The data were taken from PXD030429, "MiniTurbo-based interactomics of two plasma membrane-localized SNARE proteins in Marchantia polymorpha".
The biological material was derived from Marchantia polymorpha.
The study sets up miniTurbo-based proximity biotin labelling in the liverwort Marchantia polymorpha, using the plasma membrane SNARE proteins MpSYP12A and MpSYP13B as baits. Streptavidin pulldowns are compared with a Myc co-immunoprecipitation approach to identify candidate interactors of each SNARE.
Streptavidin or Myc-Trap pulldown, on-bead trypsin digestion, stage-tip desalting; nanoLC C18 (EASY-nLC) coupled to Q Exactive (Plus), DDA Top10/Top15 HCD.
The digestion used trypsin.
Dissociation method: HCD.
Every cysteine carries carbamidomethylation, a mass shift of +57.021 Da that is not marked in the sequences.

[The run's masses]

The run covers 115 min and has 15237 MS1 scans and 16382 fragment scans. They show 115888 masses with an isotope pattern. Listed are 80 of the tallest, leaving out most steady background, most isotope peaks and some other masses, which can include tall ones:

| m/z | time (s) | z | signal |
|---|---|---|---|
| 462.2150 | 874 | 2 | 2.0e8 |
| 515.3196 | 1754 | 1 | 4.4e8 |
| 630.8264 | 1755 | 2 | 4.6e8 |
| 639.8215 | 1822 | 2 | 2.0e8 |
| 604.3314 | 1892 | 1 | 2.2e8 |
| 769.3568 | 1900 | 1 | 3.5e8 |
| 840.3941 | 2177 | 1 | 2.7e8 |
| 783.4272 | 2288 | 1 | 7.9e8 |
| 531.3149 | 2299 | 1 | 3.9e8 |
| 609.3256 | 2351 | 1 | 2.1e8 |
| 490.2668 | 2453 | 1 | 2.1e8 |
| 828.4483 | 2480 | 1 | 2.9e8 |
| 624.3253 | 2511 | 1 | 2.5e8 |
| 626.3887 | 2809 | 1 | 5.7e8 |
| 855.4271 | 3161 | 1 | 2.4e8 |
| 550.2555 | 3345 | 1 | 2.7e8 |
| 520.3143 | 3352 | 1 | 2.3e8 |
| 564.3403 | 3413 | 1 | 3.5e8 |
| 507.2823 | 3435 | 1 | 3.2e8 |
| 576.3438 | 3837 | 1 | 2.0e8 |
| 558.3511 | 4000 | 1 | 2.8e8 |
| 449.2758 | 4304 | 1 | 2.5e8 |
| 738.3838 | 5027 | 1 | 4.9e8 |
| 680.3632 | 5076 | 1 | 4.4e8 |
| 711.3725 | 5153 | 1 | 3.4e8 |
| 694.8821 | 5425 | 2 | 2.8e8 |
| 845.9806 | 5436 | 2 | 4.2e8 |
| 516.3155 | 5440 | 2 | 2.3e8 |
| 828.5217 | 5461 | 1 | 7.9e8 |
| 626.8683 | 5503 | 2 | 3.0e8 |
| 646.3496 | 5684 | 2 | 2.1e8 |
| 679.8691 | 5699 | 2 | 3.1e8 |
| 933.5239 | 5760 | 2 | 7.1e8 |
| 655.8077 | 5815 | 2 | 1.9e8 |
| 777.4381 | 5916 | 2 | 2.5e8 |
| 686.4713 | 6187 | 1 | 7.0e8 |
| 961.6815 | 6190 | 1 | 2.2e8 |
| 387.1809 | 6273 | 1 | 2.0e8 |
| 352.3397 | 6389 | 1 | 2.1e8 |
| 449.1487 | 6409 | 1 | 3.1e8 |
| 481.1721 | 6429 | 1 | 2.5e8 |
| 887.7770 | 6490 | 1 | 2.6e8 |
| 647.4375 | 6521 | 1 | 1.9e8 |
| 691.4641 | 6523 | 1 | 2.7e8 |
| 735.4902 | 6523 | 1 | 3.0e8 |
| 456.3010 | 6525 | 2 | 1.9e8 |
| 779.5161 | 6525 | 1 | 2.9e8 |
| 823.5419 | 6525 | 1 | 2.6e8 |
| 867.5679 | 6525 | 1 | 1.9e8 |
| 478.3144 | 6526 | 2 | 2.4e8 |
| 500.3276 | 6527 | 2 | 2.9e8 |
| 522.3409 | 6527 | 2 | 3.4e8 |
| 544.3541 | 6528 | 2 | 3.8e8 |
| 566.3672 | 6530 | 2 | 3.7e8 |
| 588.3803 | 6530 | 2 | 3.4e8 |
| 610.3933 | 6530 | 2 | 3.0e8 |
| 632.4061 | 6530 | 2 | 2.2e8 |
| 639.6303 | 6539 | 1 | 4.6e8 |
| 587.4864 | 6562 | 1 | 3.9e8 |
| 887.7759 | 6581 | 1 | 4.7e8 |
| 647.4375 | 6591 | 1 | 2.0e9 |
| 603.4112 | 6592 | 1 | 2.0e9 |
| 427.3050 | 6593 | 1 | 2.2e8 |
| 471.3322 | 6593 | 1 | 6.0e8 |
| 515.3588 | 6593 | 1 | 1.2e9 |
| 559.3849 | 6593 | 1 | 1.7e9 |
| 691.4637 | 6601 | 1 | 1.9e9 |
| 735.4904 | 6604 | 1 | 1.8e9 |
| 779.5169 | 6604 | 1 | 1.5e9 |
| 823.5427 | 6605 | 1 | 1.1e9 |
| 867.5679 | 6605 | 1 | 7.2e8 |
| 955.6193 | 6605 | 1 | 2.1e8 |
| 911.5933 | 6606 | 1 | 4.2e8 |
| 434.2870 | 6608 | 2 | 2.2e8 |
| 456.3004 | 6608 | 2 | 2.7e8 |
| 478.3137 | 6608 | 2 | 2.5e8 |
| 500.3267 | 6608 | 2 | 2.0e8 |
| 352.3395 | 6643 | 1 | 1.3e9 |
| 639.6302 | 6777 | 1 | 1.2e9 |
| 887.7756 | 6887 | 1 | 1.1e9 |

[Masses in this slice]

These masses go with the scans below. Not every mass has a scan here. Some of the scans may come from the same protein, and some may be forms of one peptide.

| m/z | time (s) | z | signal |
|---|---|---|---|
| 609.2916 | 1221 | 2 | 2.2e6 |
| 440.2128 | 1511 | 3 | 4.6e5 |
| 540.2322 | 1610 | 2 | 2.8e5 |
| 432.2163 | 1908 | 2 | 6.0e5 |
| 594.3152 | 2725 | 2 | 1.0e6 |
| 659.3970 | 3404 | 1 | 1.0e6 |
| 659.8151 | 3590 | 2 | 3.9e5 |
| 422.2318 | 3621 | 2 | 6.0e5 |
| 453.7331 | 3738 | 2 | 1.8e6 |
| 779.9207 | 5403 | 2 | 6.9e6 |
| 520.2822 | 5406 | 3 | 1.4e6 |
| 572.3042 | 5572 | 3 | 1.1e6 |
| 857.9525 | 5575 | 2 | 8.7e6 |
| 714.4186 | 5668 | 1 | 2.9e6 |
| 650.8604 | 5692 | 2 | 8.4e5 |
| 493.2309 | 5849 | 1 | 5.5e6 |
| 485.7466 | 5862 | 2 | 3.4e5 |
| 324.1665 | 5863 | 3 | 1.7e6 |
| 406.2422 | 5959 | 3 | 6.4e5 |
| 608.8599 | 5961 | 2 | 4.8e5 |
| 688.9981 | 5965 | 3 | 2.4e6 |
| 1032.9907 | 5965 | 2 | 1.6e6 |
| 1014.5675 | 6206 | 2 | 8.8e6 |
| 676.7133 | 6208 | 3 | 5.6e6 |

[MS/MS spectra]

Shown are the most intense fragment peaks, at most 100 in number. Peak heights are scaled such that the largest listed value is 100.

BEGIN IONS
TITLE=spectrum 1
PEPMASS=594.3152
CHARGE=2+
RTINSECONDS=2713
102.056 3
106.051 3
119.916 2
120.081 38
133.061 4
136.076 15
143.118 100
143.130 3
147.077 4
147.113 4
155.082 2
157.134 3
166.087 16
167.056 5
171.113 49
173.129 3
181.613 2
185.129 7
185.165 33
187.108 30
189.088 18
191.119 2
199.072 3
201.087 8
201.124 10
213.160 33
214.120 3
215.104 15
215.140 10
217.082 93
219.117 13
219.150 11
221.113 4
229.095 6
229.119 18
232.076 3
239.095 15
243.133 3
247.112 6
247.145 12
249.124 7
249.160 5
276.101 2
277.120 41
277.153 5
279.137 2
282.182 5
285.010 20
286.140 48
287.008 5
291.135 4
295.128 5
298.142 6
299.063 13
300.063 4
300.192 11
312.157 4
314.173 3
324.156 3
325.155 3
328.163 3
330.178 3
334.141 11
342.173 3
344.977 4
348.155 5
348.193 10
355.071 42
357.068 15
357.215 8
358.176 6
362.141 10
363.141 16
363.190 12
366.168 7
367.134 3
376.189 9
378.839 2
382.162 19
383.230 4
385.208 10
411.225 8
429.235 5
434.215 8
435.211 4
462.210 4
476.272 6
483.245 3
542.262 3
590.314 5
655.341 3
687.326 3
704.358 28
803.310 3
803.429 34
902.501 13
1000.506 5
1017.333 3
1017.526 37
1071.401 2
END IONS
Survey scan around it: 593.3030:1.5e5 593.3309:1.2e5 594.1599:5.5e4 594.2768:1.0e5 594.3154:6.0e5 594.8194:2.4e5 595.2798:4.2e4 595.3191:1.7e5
Sequence: AVDVVNNLSEK
Probability correct: 0.99
Source protein: Molybdopterin biosynthesis protein CNX1 (AXG93_4295s1190, A0A176WB58)
Matched peaks: 102.056 (imm. E), 143.118 (a2+), 147.113 (y1+), 171.113 (b2+), 286.140 (b3+), 314.173 (internal-VDV), 328.163 (internal-VNN), 357.215 (a4+), 363.190 (y3+), 385.208 (b4+), 476.272 (y4+), 590.314 (y5+), 687.326 (y6-NH3+), 704.358 (y6+), 803.429 (y7+), 902.501 (y8+), 1000.506 (y9-NH3+), 1017.526 (y9+)

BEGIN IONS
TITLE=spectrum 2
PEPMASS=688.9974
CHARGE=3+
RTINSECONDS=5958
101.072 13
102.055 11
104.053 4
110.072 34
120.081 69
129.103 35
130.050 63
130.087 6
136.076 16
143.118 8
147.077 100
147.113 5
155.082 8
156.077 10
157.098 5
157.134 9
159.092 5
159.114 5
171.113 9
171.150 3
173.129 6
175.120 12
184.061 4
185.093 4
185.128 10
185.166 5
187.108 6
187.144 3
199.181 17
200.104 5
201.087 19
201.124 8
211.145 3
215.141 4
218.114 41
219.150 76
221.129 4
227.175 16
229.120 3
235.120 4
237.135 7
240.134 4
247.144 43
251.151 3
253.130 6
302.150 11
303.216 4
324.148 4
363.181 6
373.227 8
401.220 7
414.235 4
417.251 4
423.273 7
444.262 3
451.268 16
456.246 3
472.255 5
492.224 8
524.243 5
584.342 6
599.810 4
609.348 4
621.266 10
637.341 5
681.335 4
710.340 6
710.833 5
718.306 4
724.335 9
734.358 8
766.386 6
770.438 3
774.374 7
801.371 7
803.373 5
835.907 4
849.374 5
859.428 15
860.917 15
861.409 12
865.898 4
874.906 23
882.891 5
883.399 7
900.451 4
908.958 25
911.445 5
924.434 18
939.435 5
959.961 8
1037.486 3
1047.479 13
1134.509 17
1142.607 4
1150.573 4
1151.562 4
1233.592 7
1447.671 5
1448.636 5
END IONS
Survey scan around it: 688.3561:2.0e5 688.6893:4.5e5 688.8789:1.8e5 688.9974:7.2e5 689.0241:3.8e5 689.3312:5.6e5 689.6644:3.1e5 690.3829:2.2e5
Sequence: VTIHWELDDGSGHPGFVAQ
Probability correct: 0.99
Source protein: Molybdopterin biosynthesis protein CNX1 (AXG93_4295s1190, A0A176WB58)
Matched peaks: 101.072 (imm. Q), 102.055 (imm. E), 110.072 (imm. H), 120.081 (imm. F), 130.050 (y1-NH3+), 147.077 (y1+), 159.092 (imm. W), 173.129 (a2+), 200.104 (y2-H2O+), 201.087 (y2-NH3+), 201.124 (b2+), 218.114 (y2+), 302.150 (internal-PGF), 401.220 (internal-PGFV), 423.273 (a4+), 451.268 (b4+), 472.255 (internal-PGFVA), 609.348 (a5+), 637.341 (b5+), 724.335 (b13++), 766.386 (b6+), 801.371 (b15++), 865.898 (b16-H2O++), 874.906 (b16++), 924.434 (b17++), 939.435 (y10-NH3+), 959.961 (b18++), 1447.671 (b13+)

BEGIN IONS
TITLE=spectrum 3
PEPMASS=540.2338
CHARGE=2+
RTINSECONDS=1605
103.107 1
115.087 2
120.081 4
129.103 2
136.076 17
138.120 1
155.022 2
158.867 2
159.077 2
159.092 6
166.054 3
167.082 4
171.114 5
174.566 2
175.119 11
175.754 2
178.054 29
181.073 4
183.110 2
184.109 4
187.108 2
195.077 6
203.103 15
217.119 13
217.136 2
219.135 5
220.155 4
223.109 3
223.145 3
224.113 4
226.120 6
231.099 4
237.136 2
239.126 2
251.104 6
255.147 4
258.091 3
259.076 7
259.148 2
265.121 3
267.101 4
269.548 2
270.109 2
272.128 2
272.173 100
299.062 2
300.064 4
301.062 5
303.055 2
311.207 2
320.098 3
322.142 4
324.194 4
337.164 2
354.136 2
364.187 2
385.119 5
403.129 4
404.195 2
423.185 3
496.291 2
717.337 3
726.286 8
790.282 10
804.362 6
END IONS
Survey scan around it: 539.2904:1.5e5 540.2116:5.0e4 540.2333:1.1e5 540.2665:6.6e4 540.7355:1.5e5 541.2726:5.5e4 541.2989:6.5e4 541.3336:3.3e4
Sequence: QM(ox)SGWSDPR
Probability correct: 0.98
Source protein: Molybdopterin biosynthesis protein CNX1 (AXG93_4295s1190, A0A176WB58)
Matched peaks: 159.092 (imm. W), 175.119 (y1+), 255.147 (y2-NH3+), 258.091 (b2-H2O+), 259.076 (b2-NH3+), 272.173 (y2+), 322.142 (y5-NH3++), 403.129 (b4-NH3+), 717.337 (y6+), 790.282 (b7-H2O+), 804.362 (y7+)

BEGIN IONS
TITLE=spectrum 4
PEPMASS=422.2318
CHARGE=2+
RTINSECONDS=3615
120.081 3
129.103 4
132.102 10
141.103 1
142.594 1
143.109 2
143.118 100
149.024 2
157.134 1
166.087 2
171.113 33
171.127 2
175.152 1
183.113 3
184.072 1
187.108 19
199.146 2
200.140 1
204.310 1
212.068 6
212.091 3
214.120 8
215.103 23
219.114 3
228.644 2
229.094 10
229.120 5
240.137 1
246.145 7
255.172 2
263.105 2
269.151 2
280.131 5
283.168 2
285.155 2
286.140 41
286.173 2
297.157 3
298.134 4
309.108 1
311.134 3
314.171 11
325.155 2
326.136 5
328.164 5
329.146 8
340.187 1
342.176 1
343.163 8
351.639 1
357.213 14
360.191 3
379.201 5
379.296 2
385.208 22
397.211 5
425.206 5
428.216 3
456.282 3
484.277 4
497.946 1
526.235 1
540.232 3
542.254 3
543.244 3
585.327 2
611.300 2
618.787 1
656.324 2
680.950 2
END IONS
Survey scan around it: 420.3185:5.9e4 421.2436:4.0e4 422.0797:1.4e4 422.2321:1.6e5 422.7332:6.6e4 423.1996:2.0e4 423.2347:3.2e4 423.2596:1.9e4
Against scan 1, the neutral mass is about 344.17 Da lighter. The peaks in common include that scan's b2+, b3+ and b4+. Shifted by that mass: that scan's y4+ to 132.102 (y1+ here), y5+ to 246.145 (y2+ here), y6+ to 360.191 (y3+ here).
Sequence: AVDVVNNL
Probability correct: 0.99
Source protein: Molybdopterin biosynthesis protein CNX1 (AXG93_4295s1190, A0A176WB58)
Matched peaks: 132.102 (y1+), 143.118 (a2+), 171.113 (b2+), 187.108 (internal-VD-CO), 199.146 (internal-VV), 214.120 (internal-VN), 215.103 (internal-VD), 229.094 (internal-NN), 229.120 (y2-NH3+), 246.145 (y2+), 286.140 (b3+), 314.171 (internal-VDV), 328.164 (internal-VNN), 342.176 (y3-H2O+), 343.163 (y3-NH3+), 357.213 (a4+), 360.191 (y3+), 385.208 (b4+), 428.216 (internal-DVVN), 456.282 (a5+), 484.277 (b5+), 656.324 (y6-NH3+)

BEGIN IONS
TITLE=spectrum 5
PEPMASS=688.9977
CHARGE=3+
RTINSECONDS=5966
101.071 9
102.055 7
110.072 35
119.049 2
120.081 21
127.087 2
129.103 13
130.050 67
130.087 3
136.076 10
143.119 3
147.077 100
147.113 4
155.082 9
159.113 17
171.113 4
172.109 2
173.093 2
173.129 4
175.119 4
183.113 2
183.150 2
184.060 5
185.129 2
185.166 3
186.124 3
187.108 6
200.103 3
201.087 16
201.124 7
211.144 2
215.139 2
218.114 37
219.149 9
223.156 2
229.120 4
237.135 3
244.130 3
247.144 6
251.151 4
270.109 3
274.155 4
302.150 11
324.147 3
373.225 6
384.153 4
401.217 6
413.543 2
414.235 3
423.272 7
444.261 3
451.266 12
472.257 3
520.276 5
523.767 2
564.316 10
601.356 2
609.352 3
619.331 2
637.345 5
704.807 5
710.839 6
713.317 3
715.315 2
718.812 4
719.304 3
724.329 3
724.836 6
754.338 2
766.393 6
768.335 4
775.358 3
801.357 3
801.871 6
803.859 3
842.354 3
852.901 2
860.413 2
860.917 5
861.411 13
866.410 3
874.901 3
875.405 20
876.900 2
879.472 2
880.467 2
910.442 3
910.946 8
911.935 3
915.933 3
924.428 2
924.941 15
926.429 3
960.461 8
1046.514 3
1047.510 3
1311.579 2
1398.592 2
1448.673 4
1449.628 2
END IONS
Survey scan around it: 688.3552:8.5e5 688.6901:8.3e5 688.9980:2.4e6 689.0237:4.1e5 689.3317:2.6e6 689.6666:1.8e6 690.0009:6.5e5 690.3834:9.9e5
Same precursor as scan 2 and at about the same time. Recurring here: that scan's b4+, b5+, b6+, b13++, b16++, b17++, y1+ and y2+.
Sequence: VTIHWELDDGSGHPGFVAQ
Probability correct: 0.99
Source protein: Molybdopterin biosynthesis protein CNX1 (AXG93_4295s1190, A0A176WB58)
Matched peaks: 101.071 (imm. Q), 102.055 (imm. E), 110.072 (imm. H), 120.081 (imm. F), 127.087 (internal-PG-CO), 130.050 (y1-NH3+), 143.119 (internal-VA-CO), 147.077 (y1+), 155.082 (internal-PG), 171.113 (internal-VA), 173.129 (a2+), 183.113 (b2-H2O+), 200.103 (y2-H2O+), 201.087 (y2-NH3+), 201.124 (b2+), 215.139 (internal-TI), 218.114 (y2+), 219.149 (internal-FV-CO), 223.156 (internal-IH-CO), 229.120 (internal-LD), 247.144 (internal-FV), 251.151 (internal-IH), 302.150 (internal-PGF), 324.147 (internal-HW), 401.217 (internal-PGFV), 423.272 (a4+), 451.266 (b4+), 472.257 (internal-PGFVA), 609.352 (a5+), 619.331 (b5-H2O+), 637.345 (b5+), 724.329 (b13++), 766.393 (b6+), 874.901 (b16++), 879.472 (b7+), 924.428 (b17++)

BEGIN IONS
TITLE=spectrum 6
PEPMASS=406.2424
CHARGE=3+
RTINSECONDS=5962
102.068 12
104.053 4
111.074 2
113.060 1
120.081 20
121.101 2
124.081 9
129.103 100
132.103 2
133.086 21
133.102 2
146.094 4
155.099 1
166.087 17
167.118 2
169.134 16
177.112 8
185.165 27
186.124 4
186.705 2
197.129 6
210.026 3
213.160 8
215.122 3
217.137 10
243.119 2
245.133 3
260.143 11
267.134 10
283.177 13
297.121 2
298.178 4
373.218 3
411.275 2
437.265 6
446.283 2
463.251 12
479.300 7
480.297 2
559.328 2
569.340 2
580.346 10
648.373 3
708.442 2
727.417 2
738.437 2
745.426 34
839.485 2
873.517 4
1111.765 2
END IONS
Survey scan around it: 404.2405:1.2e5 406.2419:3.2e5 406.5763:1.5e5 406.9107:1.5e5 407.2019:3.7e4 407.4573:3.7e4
Sequence: VLMKPGKPVTF
Probability correct: 0.99
Source protein: Molybdopterin biosynthesis protein CNX1 (AXG93_4295s1190, A0A176WB58)
Matched peaks: 104.053 (imm. M), 120.081 (imm. F), 166.087 (y1+), 185.165 (a2+), 213.160 (b2+), 267.134 (y2+), 283.177 (internal-KPG), 298.178 (internal-PVT), 373.218 (y7++), 411.275 (internal-KPGK), 437.265 (y8++), 463.251 (y4+), 479.300 (internal-PGKPV), 559.328 (y10++), 580.346 (internal-PGKPVT), 648.373 (y6+), 727.417 (y7-H2O+), 745.426 (y7+), 873.517 (y8+)

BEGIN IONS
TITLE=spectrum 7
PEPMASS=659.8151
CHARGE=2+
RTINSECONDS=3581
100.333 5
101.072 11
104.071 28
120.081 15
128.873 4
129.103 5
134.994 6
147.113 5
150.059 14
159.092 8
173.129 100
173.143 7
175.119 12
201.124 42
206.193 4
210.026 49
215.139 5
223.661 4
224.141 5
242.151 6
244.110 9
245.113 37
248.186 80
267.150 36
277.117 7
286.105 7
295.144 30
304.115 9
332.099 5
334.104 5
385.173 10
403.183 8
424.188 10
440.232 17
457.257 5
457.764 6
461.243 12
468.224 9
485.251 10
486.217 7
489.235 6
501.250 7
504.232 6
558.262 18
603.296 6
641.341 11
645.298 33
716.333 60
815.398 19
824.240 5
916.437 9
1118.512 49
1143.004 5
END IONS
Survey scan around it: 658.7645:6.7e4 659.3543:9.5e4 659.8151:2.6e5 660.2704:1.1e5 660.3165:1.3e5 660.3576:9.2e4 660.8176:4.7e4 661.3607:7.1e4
Sequence: TVSDTVASGGGPDR
Probability correct: 0.99
Source protein: Molybdopterin biosynthesis protein CNX1 (AXG93_4295s1190, A0A176WB58)
Matched peaks: 173.129 (a2+), 175.119 (y1+), 201.124 (b2+), 286.105 (internal-SDT-H2O), 304.115 (internal-SDT), 385.173 (b4-H2O+), 403.183 (b4+), 486.217 (b5-H2O+), 501.250 (y5+), 504.232 (b5+), 558.262 (y6+), 603.296 (b6+), 645.298 (y7+), 716.333 (y8+), 815.398 (y9+), 916.437 (y10+), 1118.512 (y12+)

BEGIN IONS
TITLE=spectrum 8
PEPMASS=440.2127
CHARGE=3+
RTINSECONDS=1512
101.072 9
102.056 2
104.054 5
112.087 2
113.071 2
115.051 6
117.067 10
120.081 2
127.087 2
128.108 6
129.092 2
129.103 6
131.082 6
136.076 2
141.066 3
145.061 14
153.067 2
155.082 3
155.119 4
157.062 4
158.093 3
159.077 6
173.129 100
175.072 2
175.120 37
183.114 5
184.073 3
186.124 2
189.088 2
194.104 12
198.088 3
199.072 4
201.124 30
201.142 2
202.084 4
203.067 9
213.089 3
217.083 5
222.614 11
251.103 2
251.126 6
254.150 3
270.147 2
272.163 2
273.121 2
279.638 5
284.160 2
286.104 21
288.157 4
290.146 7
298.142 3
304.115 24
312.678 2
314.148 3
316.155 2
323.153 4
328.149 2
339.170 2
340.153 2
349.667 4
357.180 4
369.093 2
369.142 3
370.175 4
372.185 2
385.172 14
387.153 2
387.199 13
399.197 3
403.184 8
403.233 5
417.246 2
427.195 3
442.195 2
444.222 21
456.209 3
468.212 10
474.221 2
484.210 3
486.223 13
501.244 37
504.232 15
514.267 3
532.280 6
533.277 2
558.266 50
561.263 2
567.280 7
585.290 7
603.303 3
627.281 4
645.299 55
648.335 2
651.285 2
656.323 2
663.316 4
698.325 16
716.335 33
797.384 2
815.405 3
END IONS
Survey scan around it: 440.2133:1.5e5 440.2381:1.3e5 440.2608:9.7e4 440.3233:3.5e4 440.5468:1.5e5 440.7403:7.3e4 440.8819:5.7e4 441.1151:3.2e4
The same neutral mass as scan 7, in a different charge state, but 34 min earlier. The peaks in common include scan 7's b5+, b6+, y1+, y5+, y6+, y7+, y8+ and y9+.
Sequence: TVSDTVASGGGPDR
Probability correct: 0.99
Source protein: Molybdopterin biosynthesis protein CNX1 (AXG93_4295s1190, A0A176WB58)
Matched peaks: 112.087 (imm. R-NH3), 115.051 (internal-GG), 117.067 (internal-SG-CO), 127.087 (internal-GP-CO), 131.082 (internal-AS-CO), 141.066 (internal-AS-H2O), 145.061 (internal-SG), 155.082 (internal-GP), 158.093 (y1-NH3+), 159.077 (internal-AS), 173.129 (a2+), 175.072 (internal-SD-CO), 175.120 (y1+), 183.114 (b2-H2O+), 184.073 (internal-SGG-H2O), 189.088 (internal-DT-CO), 194.104 (y3++), 199.072 (internal-DT-H2O), 201.124 (b2+), 202.084 (internal-SGG), 203.067 (internal-SD), 213.089 (internal-PD), 217.083 (internal-DT), 222.614 (y4++), 251.126 (y5++), 254.150 (internal-TVA-H2O), 270.147 (b3-H2O+), 272.163 (internal-TVA), 273.121 (y2-NH3+), 279.638 (y6++), 286.104 (internal-SDT-H2O), 288.157 (b3+), 290.146 (y2+), 298.142 (internal-DTV-H2O), 304.115 (internal-SDT), 314.148 (y7-H2O++), 316.155 (internal-DTV), 323.153 (y7++), 349.667 (y8-H2O++), 370.175 (y3-NH3+), 385.172 (b4-H2O+), 387.199 (y3+), 399.197 (y9-H2O++), 403.184 (b4+), 427.195 (y4-NH3+), 444.222 (y4+), 486.223 (b5-H2O+), 501.244 (y5+), 504.232 (b5+), 558.266 (y6+), 585.290 (b6-H2O+), 603.303 (b6+), 627.281 (y7-H2O+), 645.299 (y7+), 656.323 (b7-H2O+), 698.325 (y8-H2O+), 716.335 (y8+), 815.405 (y9+)

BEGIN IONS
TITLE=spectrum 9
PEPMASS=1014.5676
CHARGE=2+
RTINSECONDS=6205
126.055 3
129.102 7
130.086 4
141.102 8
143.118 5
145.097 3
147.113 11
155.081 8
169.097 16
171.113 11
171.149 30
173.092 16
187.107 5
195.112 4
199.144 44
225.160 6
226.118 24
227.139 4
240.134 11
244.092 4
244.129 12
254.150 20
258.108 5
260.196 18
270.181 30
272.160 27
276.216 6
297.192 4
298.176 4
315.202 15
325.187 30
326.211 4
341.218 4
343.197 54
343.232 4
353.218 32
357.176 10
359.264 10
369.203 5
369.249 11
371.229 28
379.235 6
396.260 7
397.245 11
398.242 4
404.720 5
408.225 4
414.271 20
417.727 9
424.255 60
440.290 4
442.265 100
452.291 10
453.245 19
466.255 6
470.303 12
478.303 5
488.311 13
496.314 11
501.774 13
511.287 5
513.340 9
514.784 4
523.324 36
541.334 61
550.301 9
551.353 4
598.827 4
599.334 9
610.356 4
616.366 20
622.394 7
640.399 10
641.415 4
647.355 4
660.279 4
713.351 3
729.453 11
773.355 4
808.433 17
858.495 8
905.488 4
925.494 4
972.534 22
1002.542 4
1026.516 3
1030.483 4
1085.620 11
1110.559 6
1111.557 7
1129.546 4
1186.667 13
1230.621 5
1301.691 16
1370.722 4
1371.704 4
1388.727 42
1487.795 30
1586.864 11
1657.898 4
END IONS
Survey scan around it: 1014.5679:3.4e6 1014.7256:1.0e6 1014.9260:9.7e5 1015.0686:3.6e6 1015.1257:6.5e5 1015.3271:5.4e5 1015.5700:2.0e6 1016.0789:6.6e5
Sequence: VVATAVVSDTINEIQEVLK
Probability correct: 0.99
Source protein: Molybdopterin biosynthesis protein CNX1 (AXG93_4295s1190, A0A176WB58)
Matched peaks: 129.102 (y1-H2O+), 130.086 (y1-NH3+), 143.118 (internal-VA-CO), 145.097 (internal-AT-CO), 147.113 (y1+), 155.081 (internal-AT-H2O), 169.097 (internal-VS-H2O), 171.113 (internal-VA), 171.149 (a2+), 173.092 (internal-AT), 187.107 (internal-VS), 199.144 (b2+), 226.118 (internal-ATA-H2O), 244.092 (internal-NE), 244.129 (internal-ATA), 254.150 (internal-VAT-H2O), 258.108 (internal-QE), 260.196 (y2+), 270.181 (b3+), 272.160 (internal-VAT), 343.197 (internal-VATA), 343.232 (a4+), 353.218 (b4-H2O+), 357.176 (internal-INE), 359.264 (y3+), 371.229 (b4+), 414.271 (a5+), 424.255 (b5-H2O+), 442.265 (b5+), 488.311 (y4+), 513.340 (a6+), 523.324 (b6-H2O+), 541.334 (b6+), 599.334 (y5-NH3+), 616.366 (y5+), 622.394 (b7-H2O+), 640.399 (b7+), 729.453 (y6+), 858.495 (y7+), 925.494 (b10-H2O+), 972.534 (y8+), 1085.620 (y9+), 1186.667 (y10+), 1301.691 (y11+), 1370.722 (y12-H2O+), 1371.704 (y12-NH3+), 1388.727 (y12+), 1487.795 (y13+), 1586.864 (y14+), 1657.898 (y15+)

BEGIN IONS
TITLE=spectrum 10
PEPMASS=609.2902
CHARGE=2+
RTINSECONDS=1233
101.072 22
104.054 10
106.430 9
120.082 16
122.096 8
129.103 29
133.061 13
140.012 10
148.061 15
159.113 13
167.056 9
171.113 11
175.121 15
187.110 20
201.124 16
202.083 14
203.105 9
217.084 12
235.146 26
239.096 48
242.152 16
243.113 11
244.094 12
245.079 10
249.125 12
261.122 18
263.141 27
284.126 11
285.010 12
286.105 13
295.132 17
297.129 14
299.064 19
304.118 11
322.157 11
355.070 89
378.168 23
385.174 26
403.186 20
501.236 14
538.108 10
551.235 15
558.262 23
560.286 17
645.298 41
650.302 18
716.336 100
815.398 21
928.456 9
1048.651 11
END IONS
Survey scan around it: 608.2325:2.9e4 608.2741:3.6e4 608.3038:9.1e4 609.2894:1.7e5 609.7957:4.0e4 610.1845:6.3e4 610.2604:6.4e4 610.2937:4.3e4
Compared with scan 7, this peptide measures about 101.05 Da lighter. The peaks in common include scan 7's y1+, y6+, y7+, y8+ and y9+. Shifted by that mass: that scan's b5+ to 403.186 (b4+ here).
Sequence: VSDTVASGGGPDR
Probability correct: 0.99
Source protein: Molybdopterin biosynthesis protein CNX1 (AXG93_4295s1190, A0A176WB58)
Matched peaks: 159.113 (a2+), 175.121 (y1+), 187.110 (b2+), 202.083 (internal-SGG), 284.126 (b3-H2O+), 286.105 (internal-SDT-H2O), 304.118 (internal-SDT), 385.174 (b4-H2O+), 403.186 (b4+), 501.236 (y5+), 551.235 (y12-NH3++), 558.262 (y6+), 645.298 (y7+), 716.336 (y8+), 815.398 (y9+), 928.456 (b11+)

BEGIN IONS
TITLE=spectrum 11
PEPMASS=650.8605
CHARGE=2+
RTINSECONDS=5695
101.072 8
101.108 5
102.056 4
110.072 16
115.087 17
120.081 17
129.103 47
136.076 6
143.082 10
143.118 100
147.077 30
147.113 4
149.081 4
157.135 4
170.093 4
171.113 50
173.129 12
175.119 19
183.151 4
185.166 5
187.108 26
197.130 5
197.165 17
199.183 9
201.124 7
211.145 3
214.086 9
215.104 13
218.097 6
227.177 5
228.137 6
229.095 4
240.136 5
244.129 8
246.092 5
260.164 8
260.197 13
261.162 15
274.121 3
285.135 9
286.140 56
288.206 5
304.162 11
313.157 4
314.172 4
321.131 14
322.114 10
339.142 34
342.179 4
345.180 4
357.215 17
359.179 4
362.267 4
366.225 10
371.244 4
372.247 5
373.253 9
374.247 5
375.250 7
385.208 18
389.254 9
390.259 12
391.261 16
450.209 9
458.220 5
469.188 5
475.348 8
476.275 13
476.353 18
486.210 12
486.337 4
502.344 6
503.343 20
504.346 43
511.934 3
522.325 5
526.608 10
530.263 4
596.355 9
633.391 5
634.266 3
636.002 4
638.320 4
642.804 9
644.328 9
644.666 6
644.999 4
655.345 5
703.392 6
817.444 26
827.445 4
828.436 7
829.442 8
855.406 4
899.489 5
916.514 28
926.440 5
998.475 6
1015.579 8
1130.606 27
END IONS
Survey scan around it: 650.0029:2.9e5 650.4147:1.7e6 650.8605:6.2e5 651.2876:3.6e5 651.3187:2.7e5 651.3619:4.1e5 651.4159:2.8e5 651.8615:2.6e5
Relative to scan 1, the neutral mass is about 113.09 Da heavier. Recurring here: that scan's b2+, b3+ and b4+. Moved by the same mass: that scan's y1+ to 260.197 (y2+ here), y3+ to 476.275 (y4+ here), y5+ to 703.392 (y6+ here), y6+ to 817.444 (y7+ here), y7+ to 916.514 (y8+ here).
Sequence: AVDVVNNLSEKL
Probability correct: 0.99
Source protein: Molybdopterin biosynthesis protein CNX1 (AXG93_4295s1190, A0A176WB58)
Matched peaks: 101.108 (imm. K), 102.056 (imm. E), 143.118 (a2+), 171.113 (b2+), 260.197 (y2+), 286.140 (b3+), 314.172 (internal-VDV), 342.179 (internal-NNL), 345.180 (internal-SEK), 357.215 (a4+), 385.208 (b4+), 476.275 (y4+), 703.392 (y6+), 817.444 (y7+), 899.489 (y8-NH3+), 916.514 (y8+), 1015.579 (y9+), 1130.606 (y10+)

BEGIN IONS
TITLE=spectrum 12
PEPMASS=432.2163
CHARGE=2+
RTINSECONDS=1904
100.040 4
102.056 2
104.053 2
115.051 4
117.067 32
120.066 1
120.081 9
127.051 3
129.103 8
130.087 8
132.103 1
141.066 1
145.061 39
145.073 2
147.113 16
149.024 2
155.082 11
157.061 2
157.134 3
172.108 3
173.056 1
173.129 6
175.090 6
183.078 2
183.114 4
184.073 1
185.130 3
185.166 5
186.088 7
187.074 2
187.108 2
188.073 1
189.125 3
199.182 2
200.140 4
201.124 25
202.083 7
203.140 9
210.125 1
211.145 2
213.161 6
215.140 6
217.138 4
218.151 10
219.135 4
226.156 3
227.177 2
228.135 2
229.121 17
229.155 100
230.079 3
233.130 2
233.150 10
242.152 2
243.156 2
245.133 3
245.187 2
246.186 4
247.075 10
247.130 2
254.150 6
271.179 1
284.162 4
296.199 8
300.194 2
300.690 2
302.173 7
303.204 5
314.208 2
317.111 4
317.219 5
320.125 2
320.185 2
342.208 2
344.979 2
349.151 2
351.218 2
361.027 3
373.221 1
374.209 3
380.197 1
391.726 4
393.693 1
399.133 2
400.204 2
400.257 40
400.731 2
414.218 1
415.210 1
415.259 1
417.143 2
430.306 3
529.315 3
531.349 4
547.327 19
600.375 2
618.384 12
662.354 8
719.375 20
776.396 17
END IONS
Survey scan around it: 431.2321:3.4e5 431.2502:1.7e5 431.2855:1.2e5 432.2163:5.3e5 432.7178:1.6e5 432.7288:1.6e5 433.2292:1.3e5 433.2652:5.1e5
Sequence: SGGDFPGVK
Probability correct: 0.99
Source protein: Molybdopterin biosynthesis protein CNX1 (AXG93_4295s1190, A0A176WB58)
Matched peaks: 115.051 (internal-GG), 117.067 (a2+), 120.081 (imm. F), 127.051 (b2-H2O+), 129.103 (y1-H2O+), 130.087 (y1-NH3+), 145.061 (b2+), 147.113 (y1+), 155.082 (internal-PG), 173.056 (internal-GD), 184.073 (b3-H2O+), 202.083 (b3+), 229.155 (y2-NH3+), 230.079 (internal-GGD), 254.150 (internal-PGV), 303.204 (y3+), 317.111 (b4+), 320.125 (internal-GDF), 400.257 (y4+), 547.327 (y5+), 662.354 (y6+), 719.375 (y7+), 776.396 (y8+)

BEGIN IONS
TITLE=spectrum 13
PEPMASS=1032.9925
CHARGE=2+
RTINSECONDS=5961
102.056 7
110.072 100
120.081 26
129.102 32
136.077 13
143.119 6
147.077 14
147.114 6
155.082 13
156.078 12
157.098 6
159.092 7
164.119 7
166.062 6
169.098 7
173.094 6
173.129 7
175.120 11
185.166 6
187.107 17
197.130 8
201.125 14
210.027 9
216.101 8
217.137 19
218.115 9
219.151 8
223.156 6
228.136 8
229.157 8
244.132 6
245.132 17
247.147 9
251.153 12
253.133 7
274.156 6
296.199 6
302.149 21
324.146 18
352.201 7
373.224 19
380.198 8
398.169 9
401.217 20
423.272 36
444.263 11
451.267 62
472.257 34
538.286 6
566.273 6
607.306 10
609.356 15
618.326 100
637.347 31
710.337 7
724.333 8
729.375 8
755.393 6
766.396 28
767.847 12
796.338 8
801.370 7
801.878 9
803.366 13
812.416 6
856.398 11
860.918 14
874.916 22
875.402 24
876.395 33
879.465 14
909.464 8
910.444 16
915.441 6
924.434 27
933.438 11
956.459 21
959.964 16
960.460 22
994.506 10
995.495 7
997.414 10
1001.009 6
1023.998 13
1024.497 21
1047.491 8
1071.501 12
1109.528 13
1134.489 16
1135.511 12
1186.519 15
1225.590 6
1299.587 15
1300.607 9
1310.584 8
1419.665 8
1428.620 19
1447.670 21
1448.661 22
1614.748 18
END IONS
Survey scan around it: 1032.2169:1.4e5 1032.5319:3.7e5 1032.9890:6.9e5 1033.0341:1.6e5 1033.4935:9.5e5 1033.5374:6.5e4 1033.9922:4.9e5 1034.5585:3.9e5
Same neutral mass as scan 2, in a different charge state and at about the same time. Recurring here: scan 2's b13+, b13++, b15++, b16++, b17++, b18++, y1+ and y2+.
Sequence: VTIHWELDDGSGHPGFVAQ
Probability correct: 0.99
Source protein: Molybdopterin biosynthesis protein CNX1 (AXG93_4295s1190, A0A176WB58)
Matched peaks: 102.056 (imm. E), 110.072 (imm. H), 120.081 (imm. F), 147.077 (y1+), 155.082 (internal-PG), 159.092 (imm. W), 173.129 (a2+), 201.125 (b2+), 218.115 (y2+), 219.151 (internal-FV-CO), 223.156 (internal-IH-CO), 247.147 (internal-FV), 251.153 (internal-IH), 296.199 (b3-H2O+), 302.149 (internal-PGF), 324.146 (internal-HW), 352.201 (internal-TIH), 401.217 (internal-PGFV), 423.272 (a4+), 451.267 (b4+), 472.257 (internal-PGFVA), 566.273 (internal-IHWE), 609.356 (a5+), 618.326 (y6+), 637.347 (b5+), 724.333 (b13++), 755.393 (y7+), 766.396 (b6+), 801.370 (b15++), 801.878 (b15++ M+1), 812.416 (y8+), 874.916 (b16++), 876.395 (y16++), 879.465 (b7+), 915.441 (b17-H2O++), 924.434 (b17++), 956.459 (y10+), 959.964 (b18++), 960.460 (b18++ M+1), 994.506 (b8+), 1023.998 (precursor-H2O++), 1024.497 (precursor-NH3++), 1071.501 (y11+), 1109.528 (b9+), 1186.519 (y12+), 1299.587 (y13+), 1310.584 (b12+), 1419.665 (a13+), 1428.620 (y14+), 1447.670 (b13+), 1448.661 (b13+ M+1), 1614.748 (y15+)

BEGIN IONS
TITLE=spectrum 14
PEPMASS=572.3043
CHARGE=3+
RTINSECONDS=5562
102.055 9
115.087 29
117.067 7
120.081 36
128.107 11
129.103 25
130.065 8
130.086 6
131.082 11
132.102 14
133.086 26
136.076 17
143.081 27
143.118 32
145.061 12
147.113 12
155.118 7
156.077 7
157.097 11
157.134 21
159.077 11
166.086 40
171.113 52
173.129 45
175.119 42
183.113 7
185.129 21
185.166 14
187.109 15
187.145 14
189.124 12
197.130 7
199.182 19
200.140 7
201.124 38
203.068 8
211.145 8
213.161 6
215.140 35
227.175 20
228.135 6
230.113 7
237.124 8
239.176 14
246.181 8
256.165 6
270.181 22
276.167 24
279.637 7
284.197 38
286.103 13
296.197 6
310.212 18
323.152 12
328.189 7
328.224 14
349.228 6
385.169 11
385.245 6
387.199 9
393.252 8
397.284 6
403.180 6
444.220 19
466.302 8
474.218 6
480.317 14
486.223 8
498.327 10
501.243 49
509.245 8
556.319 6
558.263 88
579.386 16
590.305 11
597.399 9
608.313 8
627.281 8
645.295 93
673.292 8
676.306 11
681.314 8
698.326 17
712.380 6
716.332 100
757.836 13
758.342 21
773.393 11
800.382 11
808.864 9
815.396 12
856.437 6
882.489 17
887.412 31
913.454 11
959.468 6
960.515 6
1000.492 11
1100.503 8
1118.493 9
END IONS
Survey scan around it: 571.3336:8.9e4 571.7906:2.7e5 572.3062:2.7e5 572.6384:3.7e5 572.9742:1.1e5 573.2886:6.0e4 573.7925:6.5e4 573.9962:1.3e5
Relative to scan 8, this peptide measures about 396.27 Da heavier. Shared peaks include scan 8's y4+, y5+, y6+, y6++, y7+, y7++, y8+ and y9+. Moved by the same mass: that scan's b2+ to 597.399 (b6+ here).
Sequence: VAILTVSDTVASGGGPDR
Probability correct: 0.99
Source protein: Molybdopterin biosynthesis protein CNX1 (AXG93_4295s1190, A0A176WB58)
Matched peaks: 143.118 (a2+), 171.113 (b2+), 175.119 (y1+), 279.637 (y6++), 284.197 (b3+), 310.212 (internal-ILT-H2O), 323.152 (y7++), 328.224 (internal-ILT), 387.199 (y3+), 397.284 (b4+), 403.180 (internal-TVSD), 444.220 (y4+), 480.317 (b5-H2O+), 498.327 (b5+), 501.243 (y5+), 558.263 (y6+), 579.386 (b6-H2O+), 597.399 (b6+), 627.281 (y7-H2O+), 645.295 (y7+), 698.326 (y8-H2O+), 716.332 (y8+), 815.396 (y9+), 882.489 (b9-H2O+), 1100.503 (y12-H2O+)
Another precursor seems to contribute: AALSDEYFVK, charge 2, m/z 571.79; its peaks: 143.081 (b2+), 147.113 (y1+), 246.181 (y2+), 256.165 (b3+), 393.252 (y3+), 800.382 (y6+), 887.412 (y7+), 1000.492 (y8+)

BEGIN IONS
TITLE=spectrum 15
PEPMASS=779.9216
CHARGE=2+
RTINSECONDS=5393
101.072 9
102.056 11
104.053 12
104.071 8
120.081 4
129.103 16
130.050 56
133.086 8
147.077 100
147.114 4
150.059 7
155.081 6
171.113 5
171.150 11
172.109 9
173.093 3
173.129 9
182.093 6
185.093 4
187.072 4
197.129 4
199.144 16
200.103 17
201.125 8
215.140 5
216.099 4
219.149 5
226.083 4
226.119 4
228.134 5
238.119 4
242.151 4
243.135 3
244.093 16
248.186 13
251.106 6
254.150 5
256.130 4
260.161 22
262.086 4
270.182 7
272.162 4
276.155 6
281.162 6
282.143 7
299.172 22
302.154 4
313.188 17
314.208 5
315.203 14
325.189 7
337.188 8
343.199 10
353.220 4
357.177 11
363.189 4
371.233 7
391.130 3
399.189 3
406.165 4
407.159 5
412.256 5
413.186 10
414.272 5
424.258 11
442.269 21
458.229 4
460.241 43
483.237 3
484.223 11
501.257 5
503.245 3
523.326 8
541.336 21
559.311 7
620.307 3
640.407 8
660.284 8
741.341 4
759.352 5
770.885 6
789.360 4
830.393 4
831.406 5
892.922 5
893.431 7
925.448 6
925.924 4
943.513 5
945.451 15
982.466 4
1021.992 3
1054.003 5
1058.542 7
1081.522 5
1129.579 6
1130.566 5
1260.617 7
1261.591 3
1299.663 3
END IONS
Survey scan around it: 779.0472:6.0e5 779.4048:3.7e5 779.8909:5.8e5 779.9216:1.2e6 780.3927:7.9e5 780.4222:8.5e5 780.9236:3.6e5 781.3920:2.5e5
Against scan 9, the neutral mass is about 469.29 Da lighter. Recurring here: that scan's b2+, b3+, b4+, b5+, b6+ and b7+. Moved by the same mass: that scan's y5+ to 147.077 (y1+ here), y6+ to 260.161 (y2+ here), y8+ to 503.245 (y4+ here).
Sequence: VVATAVVSDTINEIQ
Probability correct: 0.99
Source protein: Molybdopterin biosynthesis protein CNX1 (AXG93_4295s1190, A0A176WB58)
Matched peaks: 101.072 (imm. Q), 102.056 (imm. E), 130.050 (y1-NH3+), 147.077 (y1+), 171.150 (a2+), 199.144 (b2+), 242.151 (y2-H2O+), 243.135 (y2-NH3+), 254.150 (internal-VAT-H2O), 260.161 (y2+), 270.182 (b3+), 272.162 (internal-VAT), 343.199 (internal-VATA), 353.220 (b4-H2O+), 357.177 (internal-INE), 371.233 (b4+), 414.272 (a5+), 424.258 (b5-H2O+), 442.269 (b5+), 458.229 (internal-TINE), 503.245 (y4+), 523.326 (b6-H2O+), 541.336 (b6+), 640.407 (b7+), 943.513 (b10+)

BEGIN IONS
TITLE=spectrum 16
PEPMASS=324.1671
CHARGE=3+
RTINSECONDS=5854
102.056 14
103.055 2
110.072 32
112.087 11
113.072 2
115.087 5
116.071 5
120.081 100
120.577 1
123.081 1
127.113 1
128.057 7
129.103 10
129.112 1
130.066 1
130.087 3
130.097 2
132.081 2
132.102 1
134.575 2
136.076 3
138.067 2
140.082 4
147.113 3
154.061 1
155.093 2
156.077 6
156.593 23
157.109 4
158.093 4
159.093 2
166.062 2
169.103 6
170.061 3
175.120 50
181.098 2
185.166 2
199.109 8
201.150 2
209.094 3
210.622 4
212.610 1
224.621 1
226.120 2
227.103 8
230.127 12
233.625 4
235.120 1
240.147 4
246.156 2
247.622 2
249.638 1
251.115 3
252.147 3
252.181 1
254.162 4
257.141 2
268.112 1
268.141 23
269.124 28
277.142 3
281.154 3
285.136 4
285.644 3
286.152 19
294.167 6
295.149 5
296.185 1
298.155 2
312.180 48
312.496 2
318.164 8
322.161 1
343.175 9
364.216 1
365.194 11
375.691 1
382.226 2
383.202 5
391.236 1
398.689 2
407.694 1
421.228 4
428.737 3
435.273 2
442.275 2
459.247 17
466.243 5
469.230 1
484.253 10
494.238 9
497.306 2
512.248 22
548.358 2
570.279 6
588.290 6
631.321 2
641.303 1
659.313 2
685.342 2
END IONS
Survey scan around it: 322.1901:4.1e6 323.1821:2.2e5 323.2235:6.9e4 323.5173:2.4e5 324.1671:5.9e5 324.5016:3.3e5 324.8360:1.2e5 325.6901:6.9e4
Sequence: ERPEFHR
Probability correct: 0.99
Source protein: Molybdopterin biosynthesis protein CNX1 (AXG93_4295s1190, A0A176WB58)
Matched peaks: 102.056 (a1+), 110.072 (imm. H), 112.087 (imm. R-NH3), 120.081 (imm. F), 129.112 (imm. R), 134.575 (b2-H2O++), 156.593 (y2++), 157.109 (y1-H2O+), 158.093 (y1-NH3+), 175.120 (y1+), 199.109 (internal-PE-CO), 209.094 (internal-PE-H2O), 227.103 (internal-PE), 230.127 (y3++), 247.622 (b4-H2O++), 254.162 (internal-RP), 257.141 (internal-FH-CO), 268.141 (b2-H2O+), 269.124 (b2-NH3+), 281.154 (y6+++), 285.136 (internal-FH), 285.644 (y4-H2O++), 286.152 (b2+), 294.167 (y2-H2O+), 295.149 (y2-NH3+), 312.180 (y2+), 318.164 (precursor-H2O+++), 343.175 (y5++), 365.194 (b3-H2O+), 383.202 (b3+), 398.689 (b6++), 421.228 (y6++), 459.247 (y3+), 484.253 (a4+), 494.238 (b4-H2O+), 512.248 (b4+), 570.279 (y4-H2O+), 588.290 (y4+), 631.321 (a5+), 641.303 (b5-H2O+), 659.313 (b5+), 685.342 (y5+)

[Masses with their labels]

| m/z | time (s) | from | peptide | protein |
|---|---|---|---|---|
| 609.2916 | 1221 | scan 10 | VSDTVASGGGPDR | Molybdopterin biosynthesis protein CNX1 (A0A176WB58) |
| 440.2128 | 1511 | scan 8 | TVSDTVASGGGPDR | Molybdopterin biosynthesis protein CNX1 (A0A176WB58) |
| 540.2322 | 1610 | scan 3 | QM(ox)SGWSDPR | Molybdopterin biosynthesis protein CNX1 (A0A176WB58) |
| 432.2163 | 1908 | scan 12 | SGGDFPGVK | Molybdopterin biosynthesis protein CNX1 (A0A176WB58) |
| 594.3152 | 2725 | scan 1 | AVDVVNNLSEK | Molybdopterin biosynthesis protein CNX1 (A0A176WB58) |
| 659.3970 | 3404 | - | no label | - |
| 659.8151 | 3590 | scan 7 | TVSDTVASGGGPDR | Molybdopterin biosynthesis protein CNX1 (A0A176WB58) |
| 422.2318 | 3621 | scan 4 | AVDVVNNL | Molybdopterin biosynthesis protein CNX1 (A0A176WB58) |
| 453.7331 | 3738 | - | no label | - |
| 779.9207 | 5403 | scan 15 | VVATAVVSDTINEIQ | Molybdopterin biosynthesis protein CNX1 (A0A176WB58) |
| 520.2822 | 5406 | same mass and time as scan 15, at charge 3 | VVATAVVSDTINEIQ | Molybdopterin biosynthesis protein CNX1 (A0A176WB58) |
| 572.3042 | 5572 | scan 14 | VAILTVSDTVASGGGPDR | Molybdopterin biosynthesis protein CNX1 (A0A176WB58) |
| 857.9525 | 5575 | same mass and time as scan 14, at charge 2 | VAILTVSDTVASGGGPDR | Molybdopterin biosynthesis protein CNX1 (A0A176WB58) |
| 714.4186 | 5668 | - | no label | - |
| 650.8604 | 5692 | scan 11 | AVDVVNNLSEKL | Molybdopterin biosynthesis protein CNX1 (A0A176WB58) |
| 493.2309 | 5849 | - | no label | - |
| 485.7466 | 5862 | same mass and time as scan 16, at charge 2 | ERPEFHR | Molybdopterin biosynthesis protein CNX1 (A0A176WB58) |
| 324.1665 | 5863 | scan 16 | ERPEFHR | Molybdopterin biosynthesis protein CNX1 (A0A176WB58) |
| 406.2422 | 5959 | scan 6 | VLMKPGKPVTF | Molybdopterin biosynthesis protein CNX1 (A0A176WB58) |
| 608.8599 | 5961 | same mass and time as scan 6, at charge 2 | VLMKPGKPVTF | Molybdopterin biosynthesis protein CNX1 (A0A176WB58) |
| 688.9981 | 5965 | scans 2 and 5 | VTIHWELDDGSGHPGFVAQ | Molybdopterin biosynthesis protein CNX1 (A0A176WB58) |
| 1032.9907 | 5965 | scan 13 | VTIHWELDDGSGHPGFVAQ | Molybdopterin biosynthesis protein CNX1 (A0A176WB58) |
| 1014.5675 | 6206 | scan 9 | VVATAVVSDTINEIQEVLK | Molybdopterin biosynthesis protein CNX1 (A0A176WB58) |
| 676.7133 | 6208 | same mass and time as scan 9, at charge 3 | VVATAVVSDTINEIQEVLK | Molybdopterin biosynthesis protein CNX1 (A0A176WB58) |

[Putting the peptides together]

- Scans 1, 2, 3, 4, 5, 6, 7, 8, 9, 10, 11, 12, 13, 14, 15 and 16: 13 peptides of Molybdopterin biosynthesis protein CNX1 (AXG93_4295s1190, A0A176WB58). These scans cover residues 265-275, 317-325, 342-367, 458-484, 489-500 and 505-523 of its 672 residues.